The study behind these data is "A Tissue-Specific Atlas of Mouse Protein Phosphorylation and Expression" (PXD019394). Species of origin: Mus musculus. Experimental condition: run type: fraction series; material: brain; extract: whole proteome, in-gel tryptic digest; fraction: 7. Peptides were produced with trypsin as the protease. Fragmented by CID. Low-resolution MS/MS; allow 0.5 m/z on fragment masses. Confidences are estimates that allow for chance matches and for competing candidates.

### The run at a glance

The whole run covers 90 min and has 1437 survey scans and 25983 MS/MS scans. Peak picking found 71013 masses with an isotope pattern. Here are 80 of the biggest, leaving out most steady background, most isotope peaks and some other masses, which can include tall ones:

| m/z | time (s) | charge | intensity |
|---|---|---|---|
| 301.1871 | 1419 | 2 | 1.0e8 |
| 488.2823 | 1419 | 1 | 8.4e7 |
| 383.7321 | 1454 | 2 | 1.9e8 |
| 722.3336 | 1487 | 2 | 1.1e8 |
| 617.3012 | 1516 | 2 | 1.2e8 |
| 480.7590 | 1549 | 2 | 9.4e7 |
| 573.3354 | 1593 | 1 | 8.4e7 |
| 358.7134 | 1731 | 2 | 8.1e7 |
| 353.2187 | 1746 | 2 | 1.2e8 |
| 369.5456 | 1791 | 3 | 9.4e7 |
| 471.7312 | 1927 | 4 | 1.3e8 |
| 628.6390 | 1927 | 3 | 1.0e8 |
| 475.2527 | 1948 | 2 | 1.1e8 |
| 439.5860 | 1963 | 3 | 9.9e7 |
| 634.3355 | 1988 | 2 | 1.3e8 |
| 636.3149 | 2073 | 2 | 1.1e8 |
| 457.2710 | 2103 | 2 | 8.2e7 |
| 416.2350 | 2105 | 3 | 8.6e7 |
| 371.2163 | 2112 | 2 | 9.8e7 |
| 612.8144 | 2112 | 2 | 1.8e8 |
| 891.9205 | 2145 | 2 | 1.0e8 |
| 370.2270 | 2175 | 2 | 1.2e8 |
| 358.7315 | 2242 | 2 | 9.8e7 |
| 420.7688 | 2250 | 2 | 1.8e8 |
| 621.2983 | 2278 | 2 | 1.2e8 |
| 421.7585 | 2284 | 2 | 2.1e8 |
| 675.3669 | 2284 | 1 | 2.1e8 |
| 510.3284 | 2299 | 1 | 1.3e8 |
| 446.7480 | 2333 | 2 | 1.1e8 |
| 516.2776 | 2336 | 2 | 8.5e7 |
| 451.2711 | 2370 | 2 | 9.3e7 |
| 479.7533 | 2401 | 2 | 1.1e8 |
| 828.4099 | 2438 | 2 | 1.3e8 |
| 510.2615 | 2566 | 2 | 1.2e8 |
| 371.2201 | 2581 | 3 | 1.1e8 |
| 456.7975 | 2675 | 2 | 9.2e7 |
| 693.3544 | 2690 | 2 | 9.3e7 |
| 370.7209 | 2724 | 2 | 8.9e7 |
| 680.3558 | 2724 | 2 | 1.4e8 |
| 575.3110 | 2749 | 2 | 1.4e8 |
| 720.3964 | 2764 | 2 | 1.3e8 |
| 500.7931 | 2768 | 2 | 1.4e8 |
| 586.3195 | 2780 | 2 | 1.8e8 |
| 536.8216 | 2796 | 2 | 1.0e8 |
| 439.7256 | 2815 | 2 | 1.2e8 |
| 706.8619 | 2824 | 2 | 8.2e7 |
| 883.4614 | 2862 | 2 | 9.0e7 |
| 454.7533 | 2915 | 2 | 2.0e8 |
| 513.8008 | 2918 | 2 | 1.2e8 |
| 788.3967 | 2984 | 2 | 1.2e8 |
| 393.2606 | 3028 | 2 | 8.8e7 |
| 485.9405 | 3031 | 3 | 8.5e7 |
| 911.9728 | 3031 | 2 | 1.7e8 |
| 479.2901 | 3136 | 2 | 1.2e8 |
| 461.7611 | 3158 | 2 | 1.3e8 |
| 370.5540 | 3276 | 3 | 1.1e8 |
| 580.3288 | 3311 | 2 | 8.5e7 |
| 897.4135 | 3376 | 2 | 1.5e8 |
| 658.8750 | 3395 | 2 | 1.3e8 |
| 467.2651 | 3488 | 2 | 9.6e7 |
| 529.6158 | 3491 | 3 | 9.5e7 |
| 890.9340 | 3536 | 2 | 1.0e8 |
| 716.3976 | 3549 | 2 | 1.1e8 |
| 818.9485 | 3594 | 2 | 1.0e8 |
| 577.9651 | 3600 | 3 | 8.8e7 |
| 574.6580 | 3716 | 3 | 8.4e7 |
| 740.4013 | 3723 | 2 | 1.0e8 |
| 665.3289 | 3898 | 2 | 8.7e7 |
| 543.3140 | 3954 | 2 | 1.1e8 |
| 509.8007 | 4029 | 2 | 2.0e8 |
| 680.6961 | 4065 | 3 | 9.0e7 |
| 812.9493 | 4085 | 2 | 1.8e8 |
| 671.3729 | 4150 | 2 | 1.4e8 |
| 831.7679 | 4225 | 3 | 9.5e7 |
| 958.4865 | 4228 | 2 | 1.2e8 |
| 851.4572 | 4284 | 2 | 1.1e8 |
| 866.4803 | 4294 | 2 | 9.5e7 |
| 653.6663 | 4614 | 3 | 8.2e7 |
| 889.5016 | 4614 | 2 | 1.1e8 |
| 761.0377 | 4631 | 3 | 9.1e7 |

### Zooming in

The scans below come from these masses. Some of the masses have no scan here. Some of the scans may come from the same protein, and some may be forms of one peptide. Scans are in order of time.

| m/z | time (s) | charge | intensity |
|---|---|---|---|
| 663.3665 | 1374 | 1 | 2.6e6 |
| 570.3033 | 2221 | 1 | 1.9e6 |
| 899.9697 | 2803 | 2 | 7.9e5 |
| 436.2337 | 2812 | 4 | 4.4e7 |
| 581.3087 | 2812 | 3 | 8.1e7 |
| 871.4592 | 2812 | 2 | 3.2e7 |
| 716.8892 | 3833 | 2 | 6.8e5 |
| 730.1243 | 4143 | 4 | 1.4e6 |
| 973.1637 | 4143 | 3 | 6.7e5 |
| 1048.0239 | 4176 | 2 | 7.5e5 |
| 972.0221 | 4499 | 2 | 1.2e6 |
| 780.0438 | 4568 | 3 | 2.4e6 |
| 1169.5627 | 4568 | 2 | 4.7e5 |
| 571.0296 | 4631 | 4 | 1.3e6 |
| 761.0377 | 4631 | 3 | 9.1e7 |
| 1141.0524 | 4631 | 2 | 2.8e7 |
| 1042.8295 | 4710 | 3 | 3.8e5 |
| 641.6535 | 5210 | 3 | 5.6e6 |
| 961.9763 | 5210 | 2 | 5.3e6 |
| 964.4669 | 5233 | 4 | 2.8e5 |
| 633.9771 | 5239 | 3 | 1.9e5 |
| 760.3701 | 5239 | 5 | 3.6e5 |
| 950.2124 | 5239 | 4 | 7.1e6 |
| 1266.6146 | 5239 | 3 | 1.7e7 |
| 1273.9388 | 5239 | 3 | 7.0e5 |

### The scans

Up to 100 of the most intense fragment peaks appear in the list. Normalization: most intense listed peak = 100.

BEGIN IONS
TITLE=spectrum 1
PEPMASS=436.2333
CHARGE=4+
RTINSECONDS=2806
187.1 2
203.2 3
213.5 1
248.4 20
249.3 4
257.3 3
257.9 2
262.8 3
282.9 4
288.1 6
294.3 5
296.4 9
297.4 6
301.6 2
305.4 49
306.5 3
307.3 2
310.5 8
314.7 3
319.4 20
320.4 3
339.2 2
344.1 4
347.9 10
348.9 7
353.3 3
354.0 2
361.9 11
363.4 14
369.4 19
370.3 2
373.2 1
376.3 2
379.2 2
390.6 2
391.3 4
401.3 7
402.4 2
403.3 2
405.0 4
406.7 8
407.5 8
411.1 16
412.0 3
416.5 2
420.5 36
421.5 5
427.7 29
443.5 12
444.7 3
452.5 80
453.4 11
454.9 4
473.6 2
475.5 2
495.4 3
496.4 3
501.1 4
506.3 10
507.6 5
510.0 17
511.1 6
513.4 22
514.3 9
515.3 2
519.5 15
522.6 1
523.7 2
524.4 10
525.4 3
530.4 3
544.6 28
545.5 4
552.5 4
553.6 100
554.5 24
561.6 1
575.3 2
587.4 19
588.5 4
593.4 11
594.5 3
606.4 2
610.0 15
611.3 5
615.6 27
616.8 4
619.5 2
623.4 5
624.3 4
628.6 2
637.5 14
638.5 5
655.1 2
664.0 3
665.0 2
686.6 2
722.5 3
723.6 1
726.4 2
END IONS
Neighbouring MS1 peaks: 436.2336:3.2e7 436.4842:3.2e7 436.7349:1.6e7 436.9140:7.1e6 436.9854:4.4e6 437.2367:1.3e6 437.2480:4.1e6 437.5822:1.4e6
Peak identities: y5 = 513.4, y8++ +FKD = 452.5, y9++ +D = 510.0, y10++ +S = 553.6, y10+++ = 369.4, y11++ +I = 610.0, y14+++ +HSL = 519.5, b5 = 524.4, b6 +I = 637.5, b8++ +SD = 420.5, b11++ +FKD = 615.6, y5-H2O = 495.4, y10-H2O++ = 544.6, b5-H2O = 506.3, y3 or b6++ = 319.4, y5 13C = 514.3, b5 13C = 525.4, b6 13C = 638.5
Best candidate: SVHSLISDFKDPPTAK
Reliability: 0.99
Competing matches: none found
Protein: Syntaxin-binding protein 1 (Stxbp1, O08599)

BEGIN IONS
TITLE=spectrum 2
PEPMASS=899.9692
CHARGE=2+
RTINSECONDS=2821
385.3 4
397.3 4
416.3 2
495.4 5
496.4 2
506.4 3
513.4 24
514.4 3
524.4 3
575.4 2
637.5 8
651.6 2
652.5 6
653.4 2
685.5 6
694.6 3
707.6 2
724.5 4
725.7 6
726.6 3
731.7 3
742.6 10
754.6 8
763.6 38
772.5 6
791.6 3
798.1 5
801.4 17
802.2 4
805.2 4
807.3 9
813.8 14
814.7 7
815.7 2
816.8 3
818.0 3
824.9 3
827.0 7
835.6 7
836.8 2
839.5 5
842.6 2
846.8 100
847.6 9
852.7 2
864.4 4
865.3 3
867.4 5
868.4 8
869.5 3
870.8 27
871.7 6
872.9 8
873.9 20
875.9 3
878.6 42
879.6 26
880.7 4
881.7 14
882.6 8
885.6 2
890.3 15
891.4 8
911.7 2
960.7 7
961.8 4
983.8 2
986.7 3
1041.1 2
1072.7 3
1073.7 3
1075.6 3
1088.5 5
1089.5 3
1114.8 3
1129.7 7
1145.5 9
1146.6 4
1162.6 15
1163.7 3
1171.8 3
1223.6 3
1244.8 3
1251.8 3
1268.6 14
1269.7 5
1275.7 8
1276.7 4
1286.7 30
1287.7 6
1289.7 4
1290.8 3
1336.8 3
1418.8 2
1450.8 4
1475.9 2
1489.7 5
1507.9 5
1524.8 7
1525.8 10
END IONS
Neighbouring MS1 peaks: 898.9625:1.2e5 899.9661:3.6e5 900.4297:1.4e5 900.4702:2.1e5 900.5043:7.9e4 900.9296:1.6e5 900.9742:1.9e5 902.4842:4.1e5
Compared with scan 1, the neutral mass is about 57.02 Da heavier. Recurring here: that scan's b5, b6 and y5.
Peak identities: y4 = 416.3, y5 +P = 513.4, y6 +D[Carbamidomethyl] = 685.5, y9 +DFK = 1075.6, y10 +S = 1162.6, y11 +I = 1275.7, y13 +SL = 1475.9, y14++ +H = 807.3, b5 = 524.4, b6 +I = 637.5, b7 +S = 724.5, b8 +D = 839.5, b9 +F = 986.7, b11 +KD[Carbamidomethyl] = 1286.7, y5-H2O = 495.4, y10-NH3 = 1145.5, b5-H2O = 506.4, b11-H2O = 1268.6, y5 13C = 514.4, y10-NH3 13C = 1146.6, y10 13C = 1163.7, y11 13C = 1276.7, b11 13C = 1287.7
Best candidate: SVHSLISDFKD[Carbamidomethyl]PPTAK
Reliability: 0.70
Competing matches: something unlisted - 0.30
Protein: Syntaxin-binding protein 1 (Stxbp1, O08599), if the peptide is right

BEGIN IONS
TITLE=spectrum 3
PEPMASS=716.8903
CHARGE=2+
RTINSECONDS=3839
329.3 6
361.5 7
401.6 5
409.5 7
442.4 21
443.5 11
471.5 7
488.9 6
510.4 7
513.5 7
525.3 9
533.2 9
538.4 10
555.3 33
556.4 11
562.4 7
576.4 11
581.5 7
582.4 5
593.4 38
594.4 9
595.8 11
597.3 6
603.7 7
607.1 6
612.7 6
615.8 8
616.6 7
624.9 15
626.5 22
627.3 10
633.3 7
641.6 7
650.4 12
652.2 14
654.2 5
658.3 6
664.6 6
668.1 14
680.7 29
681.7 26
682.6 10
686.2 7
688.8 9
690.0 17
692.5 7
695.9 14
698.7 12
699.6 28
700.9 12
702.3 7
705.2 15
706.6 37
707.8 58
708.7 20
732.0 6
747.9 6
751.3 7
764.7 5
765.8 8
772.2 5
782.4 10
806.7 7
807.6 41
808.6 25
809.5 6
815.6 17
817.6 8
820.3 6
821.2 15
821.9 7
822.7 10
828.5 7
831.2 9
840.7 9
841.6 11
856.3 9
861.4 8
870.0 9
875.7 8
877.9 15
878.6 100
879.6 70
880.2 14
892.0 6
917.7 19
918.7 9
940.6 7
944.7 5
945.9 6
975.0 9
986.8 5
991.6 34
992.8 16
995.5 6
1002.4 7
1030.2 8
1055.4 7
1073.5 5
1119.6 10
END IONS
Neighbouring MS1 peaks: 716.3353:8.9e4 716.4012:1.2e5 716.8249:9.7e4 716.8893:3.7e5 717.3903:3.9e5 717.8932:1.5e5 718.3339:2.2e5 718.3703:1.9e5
Peak identities: -
Best candidate: no reliable match

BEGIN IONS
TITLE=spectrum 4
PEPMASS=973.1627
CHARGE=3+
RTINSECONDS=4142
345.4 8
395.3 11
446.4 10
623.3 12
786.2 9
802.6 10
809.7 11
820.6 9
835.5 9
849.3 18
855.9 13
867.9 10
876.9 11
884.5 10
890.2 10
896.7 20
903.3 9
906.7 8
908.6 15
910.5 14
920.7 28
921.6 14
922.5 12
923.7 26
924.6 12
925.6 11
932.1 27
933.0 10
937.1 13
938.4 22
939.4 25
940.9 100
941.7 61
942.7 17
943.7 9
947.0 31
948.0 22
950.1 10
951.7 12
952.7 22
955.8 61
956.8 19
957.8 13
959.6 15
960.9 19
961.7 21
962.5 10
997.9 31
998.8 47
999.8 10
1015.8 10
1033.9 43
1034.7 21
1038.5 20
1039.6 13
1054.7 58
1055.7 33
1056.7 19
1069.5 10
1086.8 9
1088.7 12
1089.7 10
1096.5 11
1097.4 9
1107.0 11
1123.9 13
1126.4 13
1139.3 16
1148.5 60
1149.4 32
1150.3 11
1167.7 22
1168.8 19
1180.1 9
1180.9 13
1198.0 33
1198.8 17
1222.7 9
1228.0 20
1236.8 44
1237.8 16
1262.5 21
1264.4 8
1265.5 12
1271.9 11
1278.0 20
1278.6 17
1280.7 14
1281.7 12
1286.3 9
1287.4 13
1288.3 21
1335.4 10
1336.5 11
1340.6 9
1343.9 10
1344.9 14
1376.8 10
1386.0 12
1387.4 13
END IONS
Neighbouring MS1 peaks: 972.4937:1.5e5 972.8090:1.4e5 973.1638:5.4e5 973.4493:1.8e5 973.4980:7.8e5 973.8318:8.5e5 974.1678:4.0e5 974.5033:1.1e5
Peak identities: y3 +PTK = 345.4, y4 +T = 446.4, y7 +HIL = 809.7, y8 +T = 910.5, y9 +S = 997.9, y10 +G = 1054.7, y11 +I = 1167.7, y17++ = 940.9, y19++ +AN[Deamidated] = 1033.9, y21++ +TQ = 1148.5, y22++ +V = 1198.0, y23++ +E = 1262.5, y24++ +Y = 1343.9, b3 +C[Carbamidomethyl]AY = 395.3, b5 +EV = 623.3, b9 = 1038.5, b20++ = 1123.9, b22++ +IL = 1236.8, b23++ +T = 1287.4, b7-NH3 = 835.5, b8 or b16-H2O++ = 923.7, b9 13C = 1039.6, y10 13C = 1055.7, y11 13C = 1168.8
Best candidate: C[Carbamidomethyl]AYEVTQAN[Deamidated]GKWEVLIGSTHILTPTK
Reliability: 0.85
Competing matches: something unlisted - 0.15
Protein: a variant or close relative of Syntaxin-binding protein 1 (Stxbp1, O08599)

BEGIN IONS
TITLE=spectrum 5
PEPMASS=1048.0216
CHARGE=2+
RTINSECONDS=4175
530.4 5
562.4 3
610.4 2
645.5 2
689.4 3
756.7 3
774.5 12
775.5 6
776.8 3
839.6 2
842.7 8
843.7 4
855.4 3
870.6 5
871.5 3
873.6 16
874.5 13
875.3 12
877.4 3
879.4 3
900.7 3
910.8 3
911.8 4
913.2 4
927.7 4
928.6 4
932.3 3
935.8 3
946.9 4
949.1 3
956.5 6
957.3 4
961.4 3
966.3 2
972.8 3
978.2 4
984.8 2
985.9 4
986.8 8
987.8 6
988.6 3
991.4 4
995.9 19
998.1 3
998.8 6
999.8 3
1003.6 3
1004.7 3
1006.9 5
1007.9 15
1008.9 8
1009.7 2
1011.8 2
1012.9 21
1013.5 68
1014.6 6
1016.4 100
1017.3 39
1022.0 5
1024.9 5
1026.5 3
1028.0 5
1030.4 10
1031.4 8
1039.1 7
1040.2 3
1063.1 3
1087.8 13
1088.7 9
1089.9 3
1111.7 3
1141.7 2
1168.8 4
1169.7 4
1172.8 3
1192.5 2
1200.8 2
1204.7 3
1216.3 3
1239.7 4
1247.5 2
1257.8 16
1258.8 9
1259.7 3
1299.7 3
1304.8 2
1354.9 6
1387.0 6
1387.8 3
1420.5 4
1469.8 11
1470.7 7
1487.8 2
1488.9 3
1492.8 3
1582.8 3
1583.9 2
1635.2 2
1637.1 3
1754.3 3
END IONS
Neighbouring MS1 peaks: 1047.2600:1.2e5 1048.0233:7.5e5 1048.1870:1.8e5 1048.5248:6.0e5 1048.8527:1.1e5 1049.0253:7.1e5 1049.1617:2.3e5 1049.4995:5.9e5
Peak identities: y5 = 645.5, y6 +E = 774.5, y7 +V = 873.6, y8 +I = 986.8, y9 +T = 1087.8, y10 +I = 1200.8, y11 +G = 1257.8, y12 +E = 1387.0, b8-H2O = 877.4, b11-H2O = 1204.7, y6 13C = 775.5, y8 13C = 987.8, y9 13C = 1088.7, y11 13C = 1258.8, y12 13C = 1387.8
Best candidate: MTDIM[Oxidation]TEGITIVEDINKR
Reliability: 0.95
Competing matches: none found
Protein: Syntaxin-binding protein 1 (Stxbp1, O08599)

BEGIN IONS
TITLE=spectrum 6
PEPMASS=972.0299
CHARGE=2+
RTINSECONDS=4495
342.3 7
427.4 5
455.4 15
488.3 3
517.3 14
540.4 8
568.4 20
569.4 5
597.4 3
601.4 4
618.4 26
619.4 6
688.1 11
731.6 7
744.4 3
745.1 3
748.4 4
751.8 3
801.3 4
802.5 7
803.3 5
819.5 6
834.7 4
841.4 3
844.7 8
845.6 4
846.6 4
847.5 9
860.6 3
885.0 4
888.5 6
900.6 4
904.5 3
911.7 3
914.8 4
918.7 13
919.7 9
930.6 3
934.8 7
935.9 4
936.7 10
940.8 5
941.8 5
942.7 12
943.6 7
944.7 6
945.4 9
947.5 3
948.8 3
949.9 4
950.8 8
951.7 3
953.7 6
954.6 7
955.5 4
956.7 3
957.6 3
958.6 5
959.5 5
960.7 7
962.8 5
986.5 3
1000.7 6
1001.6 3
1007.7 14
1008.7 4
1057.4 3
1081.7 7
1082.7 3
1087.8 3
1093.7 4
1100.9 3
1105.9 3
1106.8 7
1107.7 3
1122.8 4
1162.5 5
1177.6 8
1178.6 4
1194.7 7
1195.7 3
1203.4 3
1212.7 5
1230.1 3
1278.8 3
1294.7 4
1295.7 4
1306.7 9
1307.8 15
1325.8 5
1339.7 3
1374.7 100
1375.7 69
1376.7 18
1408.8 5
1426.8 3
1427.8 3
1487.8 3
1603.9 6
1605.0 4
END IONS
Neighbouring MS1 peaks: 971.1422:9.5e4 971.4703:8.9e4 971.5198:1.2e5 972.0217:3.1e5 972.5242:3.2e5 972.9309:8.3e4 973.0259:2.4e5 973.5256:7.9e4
Peak identities: y4 = 517.3, y5 +T = 618.4, y6 +I = 731.6, y7 +L = 844.7, y8 +Y = 1007.7, y10 +AV = 1177.6, y11 +E = 1306.7, y14 +PSL = 1603.9, b9 = 936.7, b11 +YL = 1212.7, b12 +I = 1325.8, b13 +T = 1426.8, y5-NH3 = 601.4, b7-H2O = 748.4, b8-H2O = 819.5, b9-H2O = 918.7, b10-H2O = 1081.7, b11-H2O = 1194.7, b12-H2O = 1307.8, b13-H2O = 1408.8, y7 13C = 845.6, b9-H2O 13C = 919.7, y8 13C = 1008.7, b10-H2O 13C = 1082.7, y10 13C = 1178.6, b11-H2O 13C = 1195.7, b13 13C = 1427.8, y14 13C = 1605.0
Best candidate: EPLPSLEAVYLITPSE[Carbamidomethyl]K
Reliability: 0.70
Competing matches: something unlisted - 0.30
Protein: Syntaxin-binding protein 1 (Stxbp1, O08599), if the peptide is right

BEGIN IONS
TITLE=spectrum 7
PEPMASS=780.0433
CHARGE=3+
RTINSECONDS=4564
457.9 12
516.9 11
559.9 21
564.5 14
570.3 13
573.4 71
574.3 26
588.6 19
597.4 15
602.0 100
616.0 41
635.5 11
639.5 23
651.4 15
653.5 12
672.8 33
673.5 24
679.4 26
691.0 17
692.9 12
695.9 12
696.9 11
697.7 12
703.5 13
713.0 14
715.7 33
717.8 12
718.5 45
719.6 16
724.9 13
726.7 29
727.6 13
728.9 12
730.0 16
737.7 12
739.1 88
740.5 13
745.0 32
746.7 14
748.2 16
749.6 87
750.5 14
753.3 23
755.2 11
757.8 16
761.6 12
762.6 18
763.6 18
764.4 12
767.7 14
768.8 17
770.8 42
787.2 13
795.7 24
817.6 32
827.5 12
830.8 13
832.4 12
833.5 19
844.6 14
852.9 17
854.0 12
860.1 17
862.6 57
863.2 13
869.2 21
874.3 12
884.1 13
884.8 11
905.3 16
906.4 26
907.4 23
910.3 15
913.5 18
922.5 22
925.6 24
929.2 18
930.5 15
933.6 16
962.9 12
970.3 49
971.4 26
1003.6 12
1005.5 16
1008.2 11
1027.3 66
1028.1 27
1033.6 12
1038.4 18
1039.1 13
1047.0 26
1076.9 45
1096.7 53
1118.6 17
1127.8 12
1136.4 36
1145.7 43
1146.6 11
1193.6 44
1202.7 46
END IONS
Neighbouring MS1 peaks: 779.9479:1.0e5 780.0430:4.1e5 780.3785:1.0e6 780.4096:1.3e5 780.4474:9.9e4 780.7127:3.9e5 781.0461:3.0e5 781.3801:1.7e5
Peak identities: y6 = 749.6, y7 +L = 862.6, y8 +A = 933.6, y10 +PD = 1145.7, y10++ = 573.4, y11++ +C[Carbamidomethyl] = 653.5, y14++ +TD[Carbamidomethyl]S = 833.5, b6 = 673.5, b9 +TD[Carbamidomethyl]S = 1033.6, b10 +C[Carbamidomethyl] = 1193.6, b10++ = 597.4, b12++ +PD = 703.5, b13++ +A = 739.1, b14++ +L = 795.7, b15++ +F = 869.2, b18++ +NEL = 1047.0, b19++ +V = 1096.7, y7-H2O = 844.6, y6 13C = 750.5, y10 13C = 1146.6
Best candidate: AAHVFFTD[Carbamidomethyl]SC[Carbamidomethyl]PDALFNELVK
Reliability: 0.60
Competing matches: AAH[Carbamidomethyl]VFFTDSC[Carbamidomethyl]PDALFNELVK - 0.10; something unlisted - 0.30
Protein: Syntaxin-binding protein 1 (Stxbp1, O08599), if the peptide is right

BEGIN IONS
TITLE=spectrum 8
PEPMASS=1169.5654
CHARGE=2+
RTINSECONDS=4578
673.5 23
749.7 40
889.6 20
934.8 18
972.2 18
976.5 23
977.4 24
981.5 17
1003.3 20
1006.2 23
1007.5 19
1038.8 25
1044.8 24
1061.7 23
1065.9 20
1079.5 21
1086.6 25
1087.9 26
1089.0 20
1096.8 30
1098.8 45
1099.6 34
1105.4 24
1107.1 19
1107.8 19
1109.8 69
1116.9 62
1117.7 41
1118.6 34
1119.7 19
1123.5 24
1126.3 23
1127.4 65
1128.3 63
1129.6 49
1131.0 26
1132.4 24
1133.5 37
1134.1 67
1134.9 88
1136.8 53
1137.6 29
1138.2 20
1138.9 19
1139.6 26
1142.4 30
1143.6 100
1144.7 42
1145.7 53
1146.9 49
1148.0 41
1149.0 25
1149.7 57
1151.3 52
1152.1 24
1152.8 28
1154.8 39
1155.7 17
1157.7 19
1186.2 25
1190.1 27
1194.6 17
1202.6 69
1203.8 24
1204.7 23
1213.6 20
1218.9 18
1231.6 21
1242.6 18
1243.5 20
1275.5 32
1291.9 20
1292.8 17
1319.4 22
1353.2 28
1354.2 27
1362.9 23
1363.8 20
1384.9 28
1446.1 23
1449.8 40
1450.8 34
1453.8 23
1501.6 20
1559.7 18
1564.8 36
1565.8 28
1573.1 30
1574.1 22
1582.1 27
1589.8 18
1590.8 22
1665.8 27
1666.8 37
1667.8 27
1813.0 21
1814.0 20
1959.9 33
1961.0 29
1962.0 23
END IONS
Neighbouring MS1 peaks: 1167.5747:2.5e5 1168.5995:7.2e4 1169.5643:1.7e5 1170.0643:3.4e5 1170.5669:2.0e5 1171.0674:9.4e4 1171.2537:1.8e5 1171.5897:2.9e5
Peak identities: y6 = 749.7, y10 = 1202.6, y11 +C[Carbamidomethyl] = 1362.9, y12 +S = 1449.8, y13 +D = 1564.8, y14 +T = 1665.8, y15 +F = 1813.0, y16 +F = 1959.9, y18++ +HV = 1098.8, y19++ +A = 1134.1, b6 = 673.5, b8 +TD = 889.6, b9 +S = 976.5, b14 = 1589.8, y10 13C = 1203.8, y11 13C = 1363.8, y12 13C = 1450.8, y13 13C = 1565.8, b14 13C = 1590.8, y15 13C = 1814.0, y16 13C = 1961.0
Best candidate: AAHVFFTDSC[Carbamidomethyl]PD[Carbamidomethyl]ALFNELVK
Reliability: 0.70
Competing matches: something unlisted - 0.30
Protein: Syntaxin-binding protein 1 (Stxbp1, O08599), if the peptide is right

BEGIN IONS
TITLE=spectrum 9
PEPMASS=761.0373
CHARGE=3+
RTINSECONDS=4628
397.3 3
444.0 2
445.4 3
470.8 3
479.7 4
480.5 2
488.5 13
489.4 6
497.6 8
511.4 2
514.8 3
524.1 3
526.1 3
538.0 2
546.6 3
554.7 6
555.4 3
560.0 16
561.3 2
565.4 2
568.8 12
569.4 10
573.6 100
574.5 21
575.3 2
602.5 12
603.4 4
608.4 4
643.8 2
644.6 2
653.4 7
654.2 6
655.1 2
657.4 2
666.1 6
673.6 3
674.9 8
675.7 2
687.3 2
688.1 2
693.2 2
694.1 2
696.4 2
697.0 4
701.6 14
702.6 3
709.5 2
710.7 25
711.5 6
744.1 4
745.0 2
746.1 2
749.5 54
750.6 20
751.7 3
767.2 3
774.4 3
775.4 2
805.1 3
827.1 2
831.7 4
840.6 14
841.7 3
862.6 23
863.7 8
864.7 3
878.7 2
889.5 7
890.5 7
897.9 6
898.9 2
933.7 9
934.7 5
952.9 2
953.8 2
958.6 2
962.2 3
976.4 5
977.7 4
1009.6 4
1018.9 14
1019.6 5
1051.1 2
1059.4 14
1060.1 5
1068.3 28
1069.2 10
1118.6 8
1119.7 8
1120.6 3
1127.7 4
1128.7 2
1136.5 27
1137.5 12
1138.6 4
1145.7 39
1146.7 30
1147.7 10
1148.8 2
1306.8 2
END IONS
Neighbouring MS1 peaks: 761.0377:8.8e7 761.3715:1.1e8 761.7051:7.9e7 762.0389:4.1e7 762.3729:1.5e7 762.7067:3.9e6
Peak identities: y4 = 488.5, y5 +N = 602.5, y6 +F = 749.5, y7 +L = 862.6, y8 +A = 933.7, y10 +PD = 1145.7, y10++ = 573.6, y11++ +C[Carbamidomethyl] = 653.4, y12++ +S = 697.0, y14++ +TD = 805.1, b6 = 673.6, b7 +T = 774.4, b8 +D = 889.5, b10 +SC[Carbamidomethyl] = 1136.5, b10++ = 568.8, b12++ +PD = 674.9, b13++ +A = 710.7, b15++ +LF = 840.6, b17++ +NE = 962.2, b18++ +L = 1018.9, b19++ +V = 1068.3, b10-H2O = 1118.6, b10-H2O++ = 560.0, b13-H2O++ = 701.6, y4 13C = 489.4, y5 13C = 603.4, y6 13C = 750.6, b7 13C = 775.4, y7 13C = 863.7, y8 13C = 934.7, b10 13C = 1137.5, y10 13C = 1146.7
Best candidate: AAHVFFTDSC[Carbamidomethyl]PDALFNELVK
Reliability: 0.99
Competing matches: none found
Protein: Syntaxin-binding protein 1 (Stxbp1, O08599)

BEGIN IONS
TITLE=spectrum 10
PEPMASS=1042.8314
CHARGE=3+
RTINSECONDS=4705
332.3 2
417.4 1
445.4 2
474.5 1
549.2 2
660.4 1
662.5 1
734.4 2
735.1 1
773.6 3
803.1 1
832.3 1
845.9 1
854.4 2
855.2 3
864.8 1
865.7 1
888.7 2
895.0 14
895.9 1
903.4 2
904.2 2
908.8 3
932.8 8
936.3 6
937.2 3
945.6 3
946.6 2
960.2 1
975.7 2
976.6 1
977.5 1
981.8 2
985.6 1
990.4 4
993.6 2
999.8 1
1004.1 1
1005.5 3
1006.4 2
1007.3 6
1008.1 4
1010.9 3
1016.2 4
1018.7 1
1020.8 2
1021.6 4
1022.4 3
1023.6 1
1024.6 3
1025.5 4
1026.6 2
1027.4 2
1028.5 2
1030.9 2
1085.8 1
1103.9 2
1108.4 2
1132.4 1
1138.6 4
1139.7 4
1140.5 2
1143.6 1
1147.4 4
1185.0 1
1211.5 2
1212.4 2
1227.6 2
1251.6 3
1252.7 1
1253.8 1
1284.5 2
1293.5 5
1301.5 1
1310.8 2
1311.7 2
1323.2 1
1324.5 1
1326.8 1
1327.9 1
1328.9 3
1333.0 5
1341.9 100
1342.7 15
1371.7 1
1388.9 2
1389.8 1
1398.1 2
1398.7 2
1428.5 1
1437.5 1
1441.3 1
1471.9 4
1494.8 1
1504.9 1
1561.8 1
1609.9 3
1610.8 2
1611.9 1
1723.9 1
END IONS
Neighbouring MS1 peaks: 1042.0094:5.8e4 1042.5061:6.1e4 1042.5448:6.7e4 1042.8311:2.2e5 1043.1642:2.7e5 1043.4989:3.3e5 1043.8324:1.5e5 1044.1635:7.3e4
Peak identities: y10 = 1227.6, y21++ = 1211.5, y23++ +PY = 1341.9, y23+++ = 895.0, y24++ +L = 1398.1, y25++ +F = 1471.9, b11 = 1311.7, b12 +S = 1398.7, a9 = 1021.6
Best candidate: IAFLPYESQVYSLDSADSFQSFYSPHK
Reliability: 0.99
Competing matches: none found
Protein: Syntaxin-binding protein 1 (Stxbp1, O08599)

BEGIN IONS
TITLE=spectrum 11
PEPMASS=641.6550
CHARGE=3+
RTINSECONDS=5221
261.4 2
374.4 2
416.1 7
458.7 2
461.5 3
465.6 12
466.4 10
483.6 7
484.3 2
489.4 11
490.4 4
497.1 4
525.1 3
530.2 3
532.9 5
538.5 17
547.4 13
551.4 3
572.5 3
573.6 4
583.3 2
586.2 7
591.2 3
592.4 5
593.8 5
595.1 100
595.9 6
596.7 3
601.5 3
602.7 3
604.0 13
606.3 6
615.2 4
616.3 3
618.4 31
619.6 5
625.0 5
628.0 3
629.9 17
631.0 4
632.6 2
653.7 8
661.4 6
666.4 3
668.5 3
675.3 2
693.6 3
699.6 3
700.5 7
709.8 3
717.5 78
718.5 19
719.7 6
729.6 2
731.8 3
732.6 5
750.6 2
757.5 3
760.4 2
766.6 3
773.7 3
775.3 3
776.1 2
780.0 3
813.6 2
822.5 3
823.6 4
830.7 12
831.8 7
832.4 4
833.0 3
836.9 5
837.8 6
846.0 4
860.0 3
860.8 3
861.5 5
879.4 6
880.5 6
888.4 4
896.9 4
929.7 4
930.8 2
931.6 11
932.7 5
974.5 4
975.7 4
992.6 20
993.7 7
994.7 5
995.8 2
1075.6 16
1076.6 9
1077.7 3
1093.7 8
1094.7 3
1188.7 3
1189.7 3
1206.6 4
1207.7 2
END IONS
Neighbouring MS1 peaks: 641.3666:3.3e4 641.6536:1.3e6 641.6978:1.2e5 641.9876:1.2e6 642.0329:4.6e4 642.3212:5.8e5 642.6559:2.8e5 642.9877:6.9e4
Peak identities: y2 +NK = 261.4, y3 +I = 374.4, y4 +D = 489.4, y5 +E = 618.4, y6 +V = 717.5, y7 +I = 830.7, y8 +T = 931.6, y12++ = 666.4, y15++ +DIM = 846.0, b5 = 592.4, b7 +TE = 822.5, b9 +GI = 992.6, b10 +T = 1093.7, b10++ = 547.4, b11 +I = 1206.6, b11++ = 604.0, b12++ +V = 653.7, b10-H2O = 1075.6, b10-H2O++ = 538.5, b11-H2O++ = 595.1, y4 13C = 490.4, y5 13C = 619.6, y6 13C = 718.5, y7 13C = 831.8, y8 13C = 932.7, b9 13C = 993.7, b10-H2O 13C = 1076.6, b10 13C = 1094.7, b11 13C = 1207.7
Best candidate: MTDIMTEGITIVEDINK
Reliability: 0.99
Competing matches: none found
Protein: Syntaxin-binding protein 1 (Stxbp1, O08599)

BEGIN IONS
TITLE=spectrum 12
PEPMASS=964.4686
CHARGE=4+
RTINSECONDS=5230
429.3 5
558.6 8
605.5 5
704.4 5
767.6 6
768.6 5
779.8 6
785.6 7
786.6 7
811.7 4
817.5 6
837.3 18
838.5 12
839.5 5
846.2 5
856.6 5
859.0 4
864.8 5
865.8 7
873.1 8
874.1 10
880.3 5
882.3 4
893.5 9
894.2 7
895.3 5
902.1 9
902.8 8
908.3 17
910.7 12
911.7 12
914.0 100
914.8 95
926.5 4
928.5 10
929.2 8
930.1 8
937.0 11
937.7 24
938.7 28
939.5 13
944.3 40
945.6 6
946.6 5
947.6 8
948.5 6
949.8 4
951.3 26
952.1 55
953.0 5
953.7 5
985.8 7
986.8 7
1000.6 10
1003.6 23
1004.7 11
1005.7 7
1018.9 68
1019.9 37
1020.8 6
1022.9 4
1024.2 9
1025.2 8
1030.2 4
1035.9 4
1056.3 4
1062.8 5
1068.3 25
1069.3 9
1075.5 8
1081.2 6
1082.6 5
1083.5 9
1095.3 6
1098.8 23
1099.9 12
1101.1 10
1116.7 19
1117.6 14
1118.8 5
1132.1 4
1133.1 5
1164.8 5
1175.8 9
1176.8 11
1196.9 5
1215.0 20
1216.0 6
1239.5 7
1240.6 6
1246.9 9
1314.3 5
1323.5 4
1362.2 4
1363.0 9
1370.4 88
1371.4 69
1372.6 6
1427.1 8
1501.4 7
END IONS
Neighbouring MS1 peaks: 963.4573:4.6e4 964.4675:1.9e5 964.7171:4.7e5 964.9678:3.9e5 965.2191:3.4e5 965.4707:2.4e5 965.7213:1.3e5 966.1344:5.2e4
Peak identities: y15++ = 893.5, y16++ +S = 937.0, y17++ +Y = 1018.9, y18++ +V = 1068.3, y20++ +SQ = 1175.8, y23++ +PYE = 1370.4, y23+++ = 914.0, y24++ +L = 1427.1, y25+++ +F = 1000.6, y26+++ +A = 1024.2, b7 = 785.6, b8 +A = 856.6, b9 +F = 1003.6, b10 +L = 1116.7, b16++ = 910.7, b9 13C = 1004.7, b10 13C = 1117.6
Best candidate: TLTEINIAFLPYESQVYSLDSAD[Carbamidomethyl]SFQSFYSPHK
Reliability: 0.15
Competing matches: TLTEINIAFLPYESQVYSLDSADSFQSFYSPH[Carbamidomethyl]K - 0.10; TLTEINIAFLPYESQVYSLD[Carbamidomethyl]SADSFQSFYSPHK - 0.10; something unlisted - 0.65
Protein: Syntaxin-binding protein 1 (Stxbp1, O08599), if the peptide is right

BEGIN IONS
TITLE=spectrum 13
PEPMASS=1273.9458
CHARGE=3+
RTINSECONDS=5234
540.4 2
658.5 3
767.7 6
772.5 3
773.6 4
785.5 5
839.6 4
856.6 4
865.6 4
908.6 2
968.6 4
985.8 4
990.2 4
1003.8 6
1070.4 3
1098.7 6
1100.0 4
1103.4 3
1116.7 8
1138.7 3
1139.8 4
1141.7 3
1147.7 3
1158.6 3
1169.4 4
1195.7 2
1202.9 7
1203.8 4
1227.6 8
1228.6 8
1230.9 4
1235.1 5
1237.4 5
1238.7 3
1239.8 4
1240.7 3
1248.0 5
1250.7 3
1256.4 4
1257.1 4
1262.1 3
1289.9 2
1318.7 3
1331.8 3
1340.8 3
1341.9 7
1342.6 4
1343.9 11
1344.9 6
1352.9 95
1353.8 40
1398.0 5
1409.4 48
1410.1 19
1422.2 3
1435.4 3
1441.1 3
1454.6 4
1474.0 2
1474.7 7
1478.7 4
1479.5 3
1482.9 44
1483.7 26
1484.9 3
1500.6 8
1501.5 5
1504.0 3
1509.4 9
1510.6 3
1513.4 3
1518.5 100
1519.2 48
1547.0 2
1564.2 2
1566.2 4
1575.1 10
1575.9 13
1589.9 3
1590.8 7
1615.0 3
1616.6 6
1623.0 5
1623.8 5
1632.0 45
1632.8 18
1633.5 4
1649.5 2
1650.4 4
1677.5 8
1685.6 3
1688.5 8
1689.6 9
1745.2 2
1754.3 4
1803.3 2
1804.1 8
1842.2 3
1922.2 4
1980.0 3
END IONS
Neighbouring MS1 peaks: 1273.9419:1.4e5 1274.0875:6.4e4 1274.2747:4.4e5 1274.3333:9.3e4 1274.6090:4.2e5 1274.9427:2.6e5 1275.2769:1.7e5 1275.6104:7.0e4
Peak identities: y10 = 1227.6, y11 +D = 1342.6, y13 +SA = 1500.6, y16++ +SLD = 908.6, y23++ = 1352.9, y24++ +L = 1409.4, y25++ +F = 1482.9, y26++ +A = 1518.5, y27++ +I = 1575.1, y28++ +N = 1632.0, y29++ +I = 1688.5, b7 = 785.5, b8 +A = 856.6, b10 +FL = 1116.7, y13-NH3 = 1483.7, y26-H2O++ = 1509.4, b5-H2O = 540.4, b10-H2O = 1098.7, y23-H2O++ or y23-NH3++ = 1343.9, y13-NH3 13C = 1484.9, y13 13C = 1501.5
Best candidate: TLTEINIAFLPYESQVYSLDSADSFQSFYSPHK, carrying a sodium ion in place of a proton (+21.982 Da) at an undetermined site
Reliability: 0.40
Competing matches: something unlisted - 0.60
Protein: Syntaxin-binding protein 1 (Stxbp1, O08599), if the peptide is right

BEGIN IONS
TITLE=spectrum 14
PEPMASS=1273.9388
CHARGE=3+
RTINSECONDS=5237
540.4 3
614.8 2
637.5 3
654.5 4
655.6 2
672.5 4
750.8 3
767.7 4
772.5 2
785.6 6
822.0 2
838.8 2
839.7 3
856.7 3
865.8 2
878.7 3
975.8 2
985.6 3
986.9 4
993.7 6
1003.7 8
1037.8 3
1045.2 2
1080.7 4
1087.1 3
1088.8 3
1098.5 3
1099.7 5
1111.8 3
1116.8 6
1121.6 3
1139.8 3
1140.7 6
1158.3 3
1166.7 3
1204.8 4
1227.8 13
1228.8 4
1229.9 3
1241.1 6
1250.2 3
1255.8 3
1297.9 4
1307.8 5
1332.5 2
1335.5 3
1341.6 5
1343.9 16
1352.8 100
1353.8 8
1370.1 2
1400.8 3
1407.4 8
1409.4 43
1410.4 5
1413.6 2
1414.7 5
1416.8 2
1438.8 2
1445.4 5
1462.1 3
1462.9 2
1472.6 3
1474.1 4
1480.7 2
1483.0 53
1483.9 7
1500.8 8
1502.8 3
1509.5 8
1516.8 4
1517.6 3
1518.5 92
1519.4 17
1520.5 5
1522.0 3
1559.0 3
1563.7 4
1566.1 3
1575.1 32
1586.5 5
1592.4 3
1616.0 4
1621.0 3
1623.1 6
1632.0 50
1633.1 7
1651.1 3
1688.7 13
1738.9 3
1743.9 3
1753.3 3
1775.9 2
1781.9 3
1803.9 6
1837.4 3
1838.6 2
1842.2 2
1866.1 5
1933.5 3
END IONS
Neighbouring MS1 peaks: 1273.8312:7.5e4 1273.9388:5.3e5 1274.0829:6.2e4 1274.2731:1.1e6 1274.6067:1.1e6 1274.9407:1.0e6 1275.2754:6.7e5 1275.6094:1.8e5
Peak identities: -
Best candidate: no peptide assigned

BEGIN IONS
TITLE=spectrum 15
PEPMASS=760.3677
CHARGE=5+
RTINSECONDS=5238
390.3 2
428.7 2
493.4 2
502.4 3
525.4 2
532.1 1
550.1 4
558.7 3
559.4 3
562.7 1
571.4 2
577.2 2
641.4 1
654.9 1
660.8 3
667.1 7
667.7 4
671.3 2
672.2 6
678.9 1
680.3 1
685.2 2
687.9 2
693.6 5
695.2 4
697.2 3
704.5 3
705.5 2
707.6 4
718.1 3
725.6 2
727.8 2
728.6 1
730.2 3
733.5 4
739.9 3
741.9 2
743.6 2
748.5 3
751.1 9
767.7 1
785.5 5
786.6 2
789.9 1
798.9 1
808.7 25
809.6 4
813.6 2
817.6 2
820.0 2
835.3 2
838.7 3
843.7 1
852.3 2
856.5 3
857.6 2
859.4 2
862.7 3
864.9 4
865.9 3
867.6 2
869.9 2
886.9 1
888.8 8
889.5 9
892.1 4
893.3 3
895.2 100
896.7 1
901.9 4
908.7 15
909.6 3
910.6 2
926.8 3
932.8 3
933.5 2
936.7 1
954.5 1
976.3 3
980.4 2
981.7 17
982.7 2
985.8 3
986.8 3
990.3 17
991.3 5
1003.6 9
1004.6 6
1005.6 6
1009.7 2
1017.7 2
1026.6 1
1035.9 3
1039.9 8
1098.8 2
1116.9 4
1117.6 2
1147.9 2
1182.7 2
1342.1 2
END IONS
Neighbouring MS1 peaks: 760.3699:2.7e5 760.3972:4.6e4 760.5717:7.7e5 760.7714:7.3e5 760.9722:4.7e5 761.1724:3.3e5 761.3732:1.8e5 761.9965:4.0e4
Peak identities: y13++ = 751.1, y14++ +D = 808.7, y16++ +SL = 908.7, y17++ +Y = 990.3, y23+++ = 895.2, b7 = 785.5, b8 +A = 856.5, b9 +F = 1003.6, y25+++ or y17-NH3++ = 981.7, b7 13C = 786.6, b8 13C = 857.6, b9 13C = 1004.6
Best candidate: TLTEINIAFLPYESQVYSLDSADSFQSFYSPHK
Reliability: 0.98
Competing matches: none found
Protein: Syntaxin-binding protein 1 (Stxbp1, O08599)

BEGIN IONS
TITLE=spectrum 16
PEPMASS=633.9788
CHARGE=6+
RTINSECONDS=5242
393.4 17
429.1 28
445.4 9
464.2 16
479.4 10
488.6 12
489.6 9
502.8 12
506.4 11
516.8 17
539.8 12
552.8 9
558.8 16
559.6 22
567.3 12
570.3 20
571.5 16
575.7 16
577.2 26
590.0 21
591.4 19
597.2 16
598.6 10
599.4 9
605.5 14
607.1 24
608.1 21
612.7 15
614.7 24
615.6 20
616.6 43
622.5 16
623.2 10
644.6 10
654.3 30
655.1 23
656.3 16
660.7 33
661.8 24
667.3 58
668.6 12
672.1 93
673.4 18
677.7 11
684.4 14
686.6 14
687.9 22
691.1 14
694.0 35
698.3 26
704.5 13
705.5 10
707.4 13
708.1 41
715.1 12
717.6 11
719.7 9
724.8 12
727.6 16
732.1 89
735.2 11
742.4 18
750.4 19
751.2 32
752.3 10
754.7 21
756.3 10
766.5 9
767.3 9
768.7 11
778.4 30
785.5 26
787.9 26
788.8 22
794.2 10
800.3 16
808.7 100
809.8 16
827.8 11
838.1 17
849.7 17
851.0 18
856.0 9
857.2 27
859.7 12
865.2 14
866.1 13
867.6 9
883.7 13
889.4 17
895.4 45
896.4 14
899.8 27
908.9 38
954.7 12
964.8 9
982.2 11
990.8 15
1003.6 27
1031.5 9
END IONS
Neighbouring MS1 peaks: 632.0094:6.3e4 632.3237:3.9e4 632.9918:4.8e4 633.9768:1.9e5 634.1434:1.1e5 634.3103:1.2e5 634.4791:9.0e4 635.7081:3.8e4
Peak identities: y6 = 778.4, y12++ = 708.1, y13++ +S = 751.2, y16++ +SLD = 908.9, y17+++ +Y = 660.7, y18+++ +V = 694.0, y21+++ +ESQ = 808.7, y23+++ +PY = 895.4, b7 = 785.5, b9 +AF = 1003.6, b6-H2O = 654.3, b6 or y11++ = 672.1
Best candidate: TLTEINIAFLPYESQVYSLDSADSFQ[Deamidated]SFYSPHK
Reliability: 0.35
Competing matches: TLTEINIAFLPYESQVYSLDSADSFQSFYSPHK at M+1 - 0.35; something unlisted - 0.30
Protein: Syntaxin-binding protein 1 (Stxbp1, O08599), if the peptide is right

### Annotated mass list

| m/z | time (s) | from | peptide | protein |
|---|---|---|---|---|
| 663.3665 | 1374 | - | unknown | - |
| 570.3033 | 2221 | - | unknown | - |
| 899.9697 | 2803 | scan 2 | SVHSLISDFKD[Carbamidomethyl]PPTAK (uncertain) | Stxbp1, if the peptide is right |
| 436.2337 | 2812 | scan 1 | SVHSLISDFKDPPTAK | Stxbp1 |
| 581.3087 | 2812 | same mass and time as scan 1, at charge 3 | SVHSLISDFKDPPTAK | Stxbp1 |
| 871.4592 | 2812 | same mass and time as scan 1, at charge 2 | SVHSLISDFKDPPTAK | Stxbp1 |
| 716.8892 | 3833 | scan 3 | unknown | - |
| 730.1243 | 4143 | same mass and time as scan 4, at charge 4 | C[Carbamidomethyl]AYEVTQAN[Deamidated]GKWEVLIGSTHILTPTK | a variant or close relative of Stxbp1 |
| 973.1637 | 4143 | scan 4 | C[Carbamidomethyl]AYEVTQAN[Deamidated]GKWEVLIGSTHILTPTK | a variant or close relative of Stxbp1 |
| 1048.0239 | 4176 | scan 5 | MTDIM[Oxidation]TEGITIVEDINKR | Stxbp1 |
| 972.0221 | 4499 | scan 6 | EPLPSLEAVYLITPSE[Carbamidomethyl]K (uncertain) | Stxbp1, if the peptide is right |
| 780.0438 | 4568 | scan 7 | AAHVFFTD[Carbamidomethyl]SC[Carbamidomethyl]PDALFNELVK (uncertain) | Stxbp1, if the peptide is right |
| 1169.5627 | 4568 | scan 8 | AAHVFFTDSC[Carbamidomethyl]PD[Carbamidomethyl]ALFNELVK (uncertain) | Stxbp1, if the peptide is right |
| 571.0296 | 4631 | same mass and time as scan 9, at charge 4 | AAHVFFTDSC[Carbamidomethyl]PDALFNELVK | Stxbp1 |
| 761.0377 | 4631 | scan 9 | AAHVFFTDSC[Carbamidomethyl]PDALFNELVK | Stxbp1 |
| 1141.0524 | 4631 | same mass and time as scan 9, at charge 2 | AAHVFFTDSC[Carbamidomethyl]PDALFNELVK | Stxbp1 |
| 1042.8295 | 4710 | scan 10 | IAFLPYESQVYSLDSADSFQSFYSPHK | Stxbp1 |
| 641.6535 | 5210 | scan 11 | MTDIMTEGITIVEDINK | Stxbp1 |
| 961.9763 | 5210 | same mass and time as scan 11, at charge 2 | MTDIMTEGITIVEDINK | Stxbp1 |
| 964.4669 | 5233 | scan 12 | TLTEINIAFLPYESQVYSLDSAD[Carbamidomethyl]SFQSFYSPHK (only a guess) | Stxbp1, if the peptide is right |
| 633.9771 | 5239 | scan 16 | TLTEINIAFLPYESQVYSLDSADSFQ[Deamidated]SFYSPHK (only a guess) | Stxbp1, if the peptide is right |
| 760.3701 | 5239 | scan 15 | TLTEINIAFLPYESQVYSLDSADSFQSFYSPHK | Stxbp1 |
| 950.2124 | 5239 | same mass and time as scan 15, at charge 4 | TLTEINIAFLPYESQVYSLDSADSFQSFYSPHK | Stxbp1 |
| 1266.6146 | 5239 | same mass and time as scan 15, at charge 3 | TLTEINIAFLPYESQVYSLDSADSFQSFYSPHK | Stxbp1 |
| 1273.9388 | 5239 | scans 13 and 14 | TLTEINIAFLPYESQVYSLDSADSFQSFYSPHK + a sodium ion in place of a proton (+21.982 Da) (site open) (only a guess) | Stxbp1, if the peptide is right |

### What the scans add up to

- Scans 1, 4, 5, 9, 10, 11 and 15: 7 peptides of Syntaxin-binding protein 1 (Stxbp1, O08599) or of its close relatives. Scans 2, 6, 7, 8, 12, 13 and 16 may belong here too.